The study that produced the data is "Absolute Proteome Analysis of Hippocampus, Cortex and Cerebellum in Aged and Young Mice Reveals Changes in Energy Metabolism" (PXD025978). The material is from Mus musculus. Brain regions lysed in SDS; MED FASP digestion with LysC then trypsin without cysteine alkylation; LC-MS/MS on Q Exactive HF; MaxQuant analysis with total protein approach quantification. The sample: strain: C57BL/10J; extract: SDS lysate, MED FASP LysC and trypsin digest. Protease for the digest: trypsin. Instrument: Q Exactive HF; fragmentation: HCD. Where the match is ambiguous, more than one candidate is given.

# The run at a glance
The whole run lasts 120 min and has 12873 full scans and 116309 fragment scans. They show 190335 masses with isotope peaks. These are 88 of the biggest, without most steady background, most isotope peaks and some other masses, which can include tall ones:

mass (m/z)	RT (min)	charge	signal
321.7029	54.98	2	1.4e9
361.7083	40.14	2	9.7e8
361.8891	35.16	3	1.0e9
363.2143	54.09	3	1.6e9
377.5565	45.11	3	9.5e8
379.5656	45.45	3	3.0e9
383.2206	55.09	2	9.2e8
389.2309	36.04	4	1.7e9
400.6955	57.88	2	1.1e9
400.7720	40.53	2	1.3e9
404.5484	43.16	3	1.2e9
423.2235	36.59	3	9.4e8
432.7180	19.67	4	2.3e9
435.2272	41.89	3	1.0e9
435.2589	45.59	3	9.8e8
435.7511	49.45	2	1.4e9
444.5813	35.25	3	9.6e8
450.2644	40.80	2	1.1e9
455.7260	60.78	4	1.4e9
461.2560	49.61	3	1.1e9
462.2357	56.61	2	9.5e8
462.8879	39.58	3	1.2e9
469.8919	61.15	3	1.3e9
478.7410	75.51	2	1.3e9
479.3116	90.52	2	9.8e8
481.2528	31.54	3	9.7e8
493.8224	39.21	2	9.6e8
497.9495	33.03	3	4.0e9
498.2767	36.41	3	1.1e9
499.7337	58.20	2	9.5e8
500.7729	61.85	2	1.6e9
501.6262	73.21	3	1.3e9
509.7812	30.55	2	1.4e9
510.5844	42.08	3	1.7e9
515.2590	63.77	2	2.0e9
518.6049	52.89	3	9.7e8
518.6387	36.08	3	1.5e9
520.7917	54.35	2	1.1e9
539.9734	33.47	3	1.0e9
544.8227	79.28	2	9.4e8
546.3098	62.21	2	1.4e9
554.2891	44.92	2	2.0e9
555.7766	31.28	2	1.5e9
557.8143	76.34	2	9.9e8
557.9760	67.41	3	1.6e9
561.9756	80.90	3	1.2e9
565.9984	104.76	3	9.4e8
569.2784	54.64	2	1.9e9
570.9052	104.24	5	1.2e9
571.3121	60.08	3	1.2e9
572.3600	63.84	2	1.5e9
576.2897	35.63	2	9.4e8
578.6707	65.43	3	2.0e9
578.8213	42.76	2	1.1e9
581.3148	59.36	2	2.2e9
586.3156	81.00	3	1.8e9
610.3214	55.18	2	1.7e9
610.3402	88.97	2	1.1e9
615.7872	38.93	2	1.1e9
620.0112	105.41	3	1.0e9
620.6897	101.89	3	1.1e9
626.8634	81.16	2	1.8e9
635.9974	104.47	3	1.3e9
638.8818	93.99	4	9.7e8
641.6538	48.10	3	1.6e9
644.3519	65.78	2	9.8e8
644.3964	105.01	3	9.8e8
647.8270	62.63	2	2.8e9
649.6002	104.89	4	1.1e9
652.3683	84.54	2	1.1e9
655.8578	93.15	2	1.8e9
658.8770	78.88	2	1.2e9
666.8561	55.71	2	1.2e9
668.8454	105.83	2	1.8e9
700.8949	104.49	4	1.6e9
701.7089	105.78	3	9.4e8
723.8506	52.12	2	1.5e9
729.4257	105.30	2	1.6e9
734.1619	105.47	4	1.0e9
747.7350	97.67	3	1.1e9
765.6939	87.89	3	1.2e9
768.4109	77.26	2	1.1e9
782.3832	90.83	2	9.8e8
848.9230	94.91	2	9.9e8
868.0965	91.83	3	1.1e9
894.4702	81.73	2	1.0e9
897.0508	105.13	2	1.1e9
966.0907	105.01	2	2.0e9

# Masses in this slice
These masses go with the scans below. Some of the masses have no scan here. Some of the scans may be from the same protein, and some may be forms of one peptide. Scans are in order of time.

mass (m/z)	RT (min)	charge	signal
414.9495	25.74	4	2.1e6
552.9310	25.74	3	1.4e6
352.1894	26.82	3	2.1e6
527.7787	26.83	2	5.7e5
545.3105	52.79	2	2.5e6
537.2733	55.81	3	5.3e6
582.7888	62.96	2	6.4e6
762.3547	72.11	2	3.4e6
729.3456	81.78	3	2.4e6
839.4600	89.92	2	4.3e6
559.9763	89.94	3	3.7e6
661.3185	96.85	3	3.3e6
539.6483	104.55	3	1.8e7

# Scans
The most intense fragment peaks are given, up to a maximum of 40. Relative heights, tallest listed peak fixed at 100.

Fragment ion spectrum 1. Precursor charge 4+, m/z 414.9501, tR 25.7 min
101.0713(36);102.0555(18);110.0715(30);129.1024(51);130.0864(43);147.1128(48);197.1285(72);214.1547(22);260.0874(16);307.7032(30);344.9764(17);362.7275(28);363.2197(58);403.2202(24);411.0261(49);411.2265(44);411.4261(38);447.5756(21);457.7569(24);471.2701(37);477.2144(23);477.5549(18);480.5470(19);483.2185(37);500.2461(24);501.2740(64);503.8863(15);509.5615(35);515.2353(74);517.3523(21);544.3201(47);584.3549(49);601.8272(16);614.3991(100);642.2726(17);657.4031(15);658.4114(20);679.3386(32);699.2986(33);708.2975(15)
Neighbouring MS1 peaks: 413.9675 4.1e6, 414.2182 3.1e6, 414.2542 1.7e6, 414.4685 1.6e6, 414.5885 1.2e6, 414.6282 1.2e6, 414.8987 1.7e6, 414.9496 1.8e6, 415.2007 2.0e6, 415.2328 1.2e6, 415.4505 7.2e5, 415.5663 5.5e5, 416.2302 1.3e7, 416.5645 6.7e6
Proposed peptide: INFRSECQSSRSDK
Match confidence: probable
Alternative assignments: nothing close
Identified fragments:
101.0713 → immonium Q
102.0555 → immonium E
129.1024 → y_1-18
130.0864 → y_1-17
147.1128 → y_1
477.2144 → y_12^3
515.2353 → y_13^3
679.3386 → y_6
Probable second peptide in the scan: GRGTVLLSGPRK (3+, m/z 414.25): b_5 471.2701, y_5 544.3201, b_6 584.3549, y_6 657.4031

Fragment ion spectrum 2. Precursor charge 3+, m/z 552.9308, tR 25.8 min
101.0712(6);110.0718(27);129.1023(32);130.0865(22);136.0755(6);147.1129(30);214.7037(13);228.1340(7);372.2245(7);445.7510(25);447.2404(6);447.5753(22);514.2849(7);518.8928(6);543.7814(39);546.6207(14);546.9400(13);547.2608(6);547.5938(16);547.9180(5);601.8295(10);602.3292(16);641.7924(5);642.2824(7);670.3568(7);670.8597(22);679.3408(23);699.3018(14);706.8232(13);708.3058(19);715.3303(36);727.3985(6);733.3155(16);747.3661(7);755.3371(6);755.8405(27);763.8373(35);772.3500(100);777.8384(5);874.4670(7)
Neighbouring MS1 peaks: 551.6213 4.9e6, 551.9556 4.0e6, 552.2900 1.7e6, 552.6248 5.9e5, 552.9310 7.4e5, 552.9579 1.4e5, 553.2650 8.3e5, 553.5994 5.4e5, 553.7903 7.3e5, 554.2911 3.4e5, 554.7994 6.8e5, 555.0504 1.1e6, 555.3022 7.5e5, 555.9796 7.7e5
Proposed peptide: INFRSECQSSRSDK
Match confidence: probable
Alternative assignments: nothing close
Identified fragments:
101.0712 → immonium Q
129.1023 → y_1-18
130.0865 → y_1-17
147.1129 → y_1
228.1340 → b_2
514.2849 → b_4-17
547.2608 → precursor-17^3
641.7924 → y_11^2
679.3408 → y_6
706.8232 → y_12-17^2
715.3303 → y_12^2
755.8405 → b_13^2
763.8373 → y_13-17^2
772.3500 → y_13^2

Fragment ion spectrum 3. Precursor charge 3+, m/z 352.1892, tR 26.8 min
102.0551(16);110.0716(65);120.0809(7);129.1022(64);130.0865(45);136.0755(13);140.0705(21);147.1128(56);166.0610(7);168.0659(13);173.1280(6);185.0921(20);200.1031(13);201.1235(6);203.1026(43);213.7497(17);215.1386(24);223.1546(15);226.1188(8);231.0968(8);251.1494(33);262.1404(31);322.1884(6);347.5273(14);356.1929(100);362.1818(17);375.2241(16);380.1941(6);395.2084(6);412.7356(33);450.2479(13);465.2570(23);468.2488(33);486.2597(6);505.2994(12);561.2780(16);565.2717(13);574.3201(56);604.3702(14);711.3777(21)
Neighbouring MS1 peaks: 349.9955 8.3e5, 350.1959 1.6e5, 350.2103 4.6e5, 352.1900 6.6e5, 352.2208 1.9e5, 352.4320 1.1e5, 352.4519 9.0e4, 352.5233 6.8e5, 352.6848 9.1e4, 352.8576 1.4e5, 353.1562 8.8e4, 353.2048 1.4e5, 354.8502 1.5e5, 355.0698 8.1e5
Proposed peptide: TELHAQLDK
Match confidence: secure
Alternative assignments: nothing close
Identified fragments:
102.0551 → immonium E
110.0716 → immonium H
129.1022 → y_1-18
130.0865 → y_1-17
147.1128 → y_1
200.1031 → int. AQ
203.1026 → a_2
223.1546 → int. LH-28
231.0968 → b_2
251.1494 → int. LH
262.1404 → y_2
322.1884 → int. LHA
356.1929 → y_6^2
362.1818 → int. ELH-18
375.2241 → y_3
380.1941 → int. ELH
412.7356 → y_7^2
450.2479 → int. LHAQ
468.2488 → y_8-18^2
486.2597 → y_4-17
574.3201 → y_5
711.3777 → y_6

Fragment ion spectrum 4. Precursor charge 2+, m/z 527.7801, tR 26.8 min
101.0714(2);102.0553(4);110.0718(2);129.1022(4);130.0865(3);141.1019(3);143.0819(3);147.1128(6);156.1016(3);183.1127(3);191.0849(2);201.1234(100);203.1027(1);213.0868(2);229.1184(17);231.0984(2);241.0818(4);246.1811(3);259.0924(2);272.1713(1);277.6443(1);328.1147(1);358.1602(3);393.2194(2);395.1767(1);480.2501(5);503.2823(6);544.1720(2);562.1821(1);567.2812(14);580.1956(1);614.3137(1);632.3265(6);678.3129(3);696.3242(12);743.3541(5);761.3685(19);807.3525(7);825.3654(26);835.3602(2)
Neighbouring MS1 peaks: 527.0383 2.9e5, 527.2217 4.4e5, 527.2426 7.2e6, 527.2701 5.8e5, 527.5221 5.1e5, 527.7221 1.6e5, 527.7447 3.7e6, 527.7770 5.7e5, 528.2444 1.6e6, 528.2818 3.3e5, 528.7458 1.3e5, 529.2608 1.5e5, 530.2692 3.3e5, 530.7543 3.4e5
Proposed peptide: TELHAQLDK
Match confidence: probable
Alternative assignments: nothing close
Identified fragments:
101.0714 → immonium Q
102.0553 → immonium E
110.0718 → immonium H
129.1022 → y_1-18
130.0865 → y_1-17
147.1128 → y_1
203.1027 → a_2
213.0868 → b_2-18
231.0984 → b_2
503.2823 → y_4
Probable second peptide in the scan: DIEESSM(+15.99)VK (2+, m/z 527.24): b_2 229.1184, y_2 246.1811, b_3 358.1602, y_3 393.2194, y_4 480.2501, y_5 567.2812, y_6 696.3242, y_7 825.3654

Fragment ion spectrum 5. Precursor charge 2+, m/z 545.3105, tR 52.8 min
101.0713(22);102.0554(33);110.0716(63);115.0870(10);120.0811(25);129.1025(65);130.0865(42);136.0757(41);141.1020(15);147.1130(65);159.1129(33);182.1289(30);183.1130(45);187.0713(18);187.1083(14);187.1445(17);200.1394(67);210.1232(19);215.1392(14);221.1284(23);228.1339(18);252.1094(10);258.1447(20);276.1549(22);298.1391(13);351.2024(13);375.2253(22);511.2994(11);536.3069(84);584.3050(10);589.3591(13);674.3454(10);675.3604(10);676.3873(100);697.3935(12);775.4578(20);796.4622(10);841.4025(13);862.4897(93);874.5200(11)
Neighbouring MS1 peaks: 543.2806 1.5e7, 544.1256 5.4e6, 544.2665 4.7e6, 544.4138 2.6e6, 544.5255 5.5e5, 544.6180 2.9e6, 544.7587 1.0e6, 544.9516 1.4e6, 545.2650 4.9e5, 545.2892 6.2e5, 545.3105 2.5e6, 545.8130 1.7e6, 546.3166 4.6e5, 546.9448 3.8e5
Proposed peptide: QVSVSTIVEK
Match confidence: secure
Alternative assignments: nothing close
Identified fragments:
101.0713 → a_1
102.0554 → immonium E
129.1025 → y_1-18
130.0865 → y_1-17
147.1130 → y_1
159.1129 → int. VS-28
187.1083 → int. VS
187.1445 → int. TI-28
200.1394 → a_2
210.1232 → b_2-18
215.1392 → int. TI
228.1339 → b_2
258.1447 → y_2-18
276.1549 → y_2
298.1391 → b_3-17
375.2253 → y_3
536.3069 → precursor-18^2
584.3050 → b_6-18
589.3591 → y_5
676.3873 → y_6
697.3935 → b_7-18
775.4578 → y_7
796.4622 → b_8-18
862.4897 → y_8

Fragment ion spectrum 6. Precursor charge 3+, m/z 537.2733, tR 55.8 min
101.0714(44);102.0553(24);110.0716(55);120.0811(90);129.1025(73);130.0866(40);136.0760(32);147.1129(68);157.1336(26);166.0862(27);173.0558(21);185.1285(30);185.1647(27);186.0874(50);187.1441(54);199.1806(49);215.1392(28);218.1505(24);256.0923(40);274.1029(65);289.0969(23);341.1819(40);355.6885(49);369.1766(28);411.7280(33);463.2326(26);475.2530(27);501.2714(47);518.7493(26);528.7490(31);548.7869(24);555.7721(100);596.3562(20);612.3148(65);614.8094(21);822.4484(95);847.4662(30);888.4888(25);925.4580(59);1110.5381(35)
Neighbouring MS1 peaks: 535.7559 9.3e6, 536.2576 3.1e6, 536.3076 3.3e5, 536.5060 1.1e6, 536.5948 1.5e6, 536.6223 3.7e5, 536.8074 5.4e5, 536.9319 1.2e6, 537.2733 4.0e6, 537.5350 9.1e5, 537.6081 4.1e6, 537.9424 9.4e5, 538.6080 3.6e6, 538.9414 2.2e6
Proposed peptide: GDTLIGQCPEHLQAK
Match confidence: secure
Alternative assignments: nothing close
Identified fragments:
101.0714 → immonium Q
102.0553 → immonium E
110.0716 → immonium H
129.1025 → y_1-18
130.0866 → y_1-17
147.1129 → y_1
173.0558 → b_2
186.0874 → int. GQ
187.1441 → int. TL-28
215.1392 → int. TL
218.1505 → y_2
256.0923 → b_3-18
274.1029 → b_3
289.0969 → int. GQC
369.1766 → b_4-18
411.7280 → y_7^2
463.2326 → y_8^2
518.7493 → y_9-17^2
555.7721 → y_10^2
596.3562 → y_5
612.3148 → y_11^2
822.4484 → y_7
925.4580 → y_8
1110.5381 → y_10

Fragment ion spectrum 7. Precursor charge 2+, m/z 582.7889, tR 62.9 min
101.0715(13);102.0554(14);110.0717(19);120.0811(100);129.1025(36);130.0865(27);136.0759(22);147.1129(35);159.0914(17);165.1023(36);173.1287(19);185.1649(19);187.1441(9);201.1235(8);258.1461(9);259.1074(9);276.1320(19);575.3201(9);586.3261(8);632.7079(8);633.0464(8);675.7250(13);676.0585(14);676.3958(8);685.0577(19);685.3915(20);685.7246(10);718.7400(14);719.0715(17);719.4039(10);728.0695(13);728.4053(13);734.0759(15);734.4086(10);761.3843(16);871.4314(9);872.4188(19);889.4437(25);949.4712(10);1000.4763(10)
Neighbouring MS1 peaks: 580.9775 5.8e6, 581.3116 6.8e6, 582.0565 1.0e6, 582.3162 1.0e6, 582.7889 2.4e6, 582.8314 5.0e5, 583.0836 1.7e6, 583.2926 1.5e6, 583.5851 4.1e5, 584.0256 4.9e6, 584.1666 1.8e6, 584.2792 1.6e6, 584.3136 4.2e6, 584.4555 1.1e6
Proposed peptide: FQQADEWLK
Match confidence: secure
Alternative assignments: nothing close
Identified fragments:
101.0715 → immonium Q
102.0554 → immonium E
120.0811 → immonium F
129.1025 → y_1-18
130.0865 → y_1-17
147.1129 → y_1
159.0914 → immonium W
259.1074 → b_2-17
276.1320 → b_2
575.3201 → y_4
761.3843 → y_6
871.4314 → y_7-18
872.4188 → y_7-17
889.4437 → y_7
1000.4763 → y_8-17

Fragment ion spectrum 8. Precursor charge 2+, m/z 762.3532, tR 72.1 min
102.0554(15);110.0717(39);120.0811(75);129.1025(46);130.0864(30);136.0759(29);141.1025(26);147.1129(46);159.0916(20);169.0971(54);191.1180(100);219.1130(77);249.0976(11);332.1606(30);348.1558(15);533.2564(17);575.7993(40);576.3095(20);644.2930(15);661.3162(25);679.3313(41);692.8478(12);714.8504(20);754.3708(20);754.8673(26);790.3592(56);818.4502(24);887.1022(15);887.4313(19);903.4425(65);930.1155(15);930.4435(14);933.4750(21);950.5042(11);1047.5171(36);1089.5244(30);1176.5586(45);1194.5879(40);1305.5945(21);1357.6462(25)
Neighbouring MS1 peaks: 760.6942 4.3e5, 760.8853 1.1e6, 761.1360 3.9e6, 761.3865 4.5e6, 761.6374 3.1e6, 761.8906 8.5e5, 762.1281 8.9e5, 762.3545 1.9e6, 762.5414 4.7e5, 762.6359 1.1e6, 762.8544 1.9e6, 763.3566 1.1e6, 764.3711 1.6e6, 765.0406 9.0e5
Proposed peptide: AFESWLEQEQEK
Match confidence: secure
Alternative assignments: nothing close
Identified fragments:
102.0554 → immonium E
120.0811 → immonium F
129.1025 → y_1-18
130.0864 → y_1-17
147.1129 → y_1
159.0916 → immonium W
191.1180 → a_2
219.1130 → b_2
348.1558 → b_3
533.2564 → y_4
644.2930 → y_5-17
661.3162 → y_5
790.3592 → y_6
903.4425 → y_7
1089.5244 → y_8
1176.5586 → y_9
1305.5945 → y_10

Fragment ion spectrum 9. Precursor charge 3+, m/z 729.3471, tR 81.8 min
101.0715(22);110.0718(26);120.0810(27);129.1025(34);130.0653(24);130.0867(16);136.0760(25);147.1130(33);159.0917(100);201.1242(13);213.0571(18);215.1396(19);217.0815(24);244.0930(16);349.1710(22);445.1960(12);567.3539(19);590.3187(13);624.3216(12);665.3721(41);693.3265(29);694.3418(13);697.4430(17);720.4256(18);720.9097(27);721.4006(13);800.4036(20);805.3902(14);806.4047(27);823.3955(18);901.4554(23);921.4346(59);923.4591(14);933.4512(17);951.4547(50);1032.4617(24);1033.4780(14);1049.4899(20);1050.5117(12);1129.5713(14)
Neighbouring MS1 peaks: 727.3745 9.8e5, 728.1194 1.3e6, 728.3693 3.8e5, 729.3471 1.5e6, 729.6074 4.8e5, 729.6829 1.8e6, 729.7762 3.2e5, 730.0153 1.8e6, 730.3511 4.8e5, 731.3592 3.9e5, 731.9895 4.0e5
Proposed peptide: EITHLNDQWQDLCLQSDK
Match confidence: secure
Alternative assignments: nothing close
Identified fragments:
101.0715 → immonium Q
110.0718 → immonium H
129.1025 → y_1-18
130.0867 → y_1-17
147.1130 → y_1
159.0917 → immonium W
215.1396 → a_2
244.0930 → int. DQ
349.1710 → y_3
590.3187 → y_5
693.3265 → y_6
805.3902 → b_7-18
806.4047 → y_7
823.3955 → b_7
921.4346 → y_8
923.4591 → a_8
933.4512 → b_8-18
951.4547 → b_8
1032.4617 → y_9-17
1049.4899 → y_9

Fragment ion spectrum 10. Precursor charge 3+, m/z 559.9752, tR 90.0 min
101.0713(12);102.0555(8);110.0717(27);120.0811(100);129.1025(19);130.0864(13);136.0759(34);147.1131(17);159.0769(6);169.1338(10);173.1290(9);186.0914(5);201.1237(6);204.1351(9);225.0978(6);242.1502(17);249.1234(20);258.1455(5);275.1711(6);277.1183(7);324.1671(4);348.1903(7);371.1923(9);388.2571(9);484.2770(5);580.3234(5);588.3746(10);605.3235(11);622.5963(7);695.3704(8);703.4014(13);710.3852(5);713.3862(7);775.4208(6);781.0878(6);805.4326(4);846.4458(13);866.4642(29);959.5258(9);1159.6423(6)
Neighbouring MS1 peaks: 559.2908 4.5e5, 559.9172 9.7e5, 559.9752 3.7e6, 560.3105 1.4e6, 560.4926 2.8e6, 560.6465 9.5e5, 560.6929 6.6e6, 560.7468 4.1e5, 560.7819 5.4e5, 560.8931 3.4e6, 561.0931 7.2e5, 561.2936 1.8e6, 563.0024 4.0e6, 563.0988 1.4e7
Proposed peptide: LQELQTVYDTVLQK
Match confidence: secure
Alternative assignments: nothing close
Identified fragments:
101.0713 → immonium Q
102.0555 → immonium E
129.1025 → y_1-18
130.0864 → y_1-17
136.0759 → immonium Y
147.1131 → y_1
242.1502 → b_2
258.1455 → y_2-17
275.1711 → y_2
371.1923 → b_3
388.2571 → y_3
484.2770 → b_4
588.3746 → y_5
695.3704 → b_6-18
703.4014 → y_6
713.3862 → b_6
866.4642 → y_7

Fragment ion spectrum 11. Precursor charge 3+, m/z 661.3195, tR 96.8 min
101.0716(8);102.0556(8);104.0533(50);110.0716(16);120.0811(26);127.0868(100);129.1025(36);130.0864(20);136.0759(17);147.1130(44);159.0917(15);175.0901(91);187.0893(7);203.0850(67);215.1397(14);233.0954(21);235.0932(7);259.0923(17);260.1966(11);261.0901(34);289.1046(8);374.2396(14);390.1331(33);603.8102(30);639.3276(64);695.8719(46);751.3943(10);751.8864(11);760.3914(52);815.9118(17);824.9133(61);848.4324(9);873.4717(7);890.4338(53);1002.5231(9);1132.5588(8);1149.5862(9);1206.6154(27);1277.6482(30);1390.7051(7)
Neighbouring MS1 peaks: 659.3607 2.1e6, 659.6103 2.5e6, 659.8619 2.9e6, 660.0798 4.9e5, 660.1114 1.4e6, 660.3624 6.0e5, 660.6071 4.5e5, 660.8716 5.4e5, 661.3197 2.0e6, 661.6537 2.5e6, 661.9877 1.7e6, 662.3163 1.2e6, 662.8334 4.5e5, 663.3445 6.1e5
Proposed peptide: AMMEEIAGFEDRLDNLK
Match confidence: secure
Alternative assignments: nothing close
Identified fragments:
102.0556 → immonium E
104.0533 → immonium M
120.0811 → immonium F
129.1025 → y_1-18
130.0864 → y_1-17
147.1130 → y_1
175.0901 → a_2
203.0850 → b_2
233.0954 → int. ME-28
259.0923 → int. EE
260.1966 → y_2
261.0901 → int. ME
374.2396 → y_3
390.1331 → int. MEE
603.8102 → y_10^2
639.3276 → y_11^2
695.8719 → y_12^2
760.3914 → y_13^2
815.9118 → y_14-18^2
824.9133 → y_14^2
873.4717 → y_7
890.4338 → y_15^2
1002.5231 → y_8
1132.5588 → y_9-17
1149.5862 → y_9
1206.6154 → y_10
1277.6482 → y_11

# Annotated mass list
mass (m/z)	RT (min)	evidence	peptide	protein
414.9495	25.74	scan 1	INFRSECQSSRSDK	Syne1
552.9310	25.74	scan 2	INFRSECQSSRSDK	Syne1
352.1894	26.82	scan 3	TELHAQLDK	Syne1
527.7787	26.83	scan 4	TELHAQLDK	Syne1
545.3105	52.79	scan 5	QVSVSTIVEK	Syne1
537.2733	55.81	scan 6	GDTLIGQCPEHLQAK	Syne1
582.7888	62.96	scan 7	FQQADEWLK	Syne1
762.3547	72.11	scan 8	AFESWLEQEQEK	Syne1
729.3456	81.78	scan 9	EITHLNDQWQDLCLQSDK	Syne1
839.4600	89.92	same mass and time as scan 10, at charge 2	LQELQTVYDTVLQK	Syne1
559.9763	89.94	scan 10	LQELQTVYDTVLQK	Syne1
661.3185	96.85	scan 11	AMMEEIAGFEDRLDNLK	Syne1
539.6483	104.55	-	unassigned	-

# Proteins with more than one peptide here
- Scans 1, 2, 3, 4, 5, 6, 7, 8, 9, 10 and 11: 9 peptides of Nesprin-1 (Syne1, Q6ZWR6). These scans cover residues 3501-3512, 3605-3613, 3619-3632, 3966-3982, 3985-3999, 4184-4193, 4208-4225, 4534-4547 and 4594-4602 of its 8799 residues.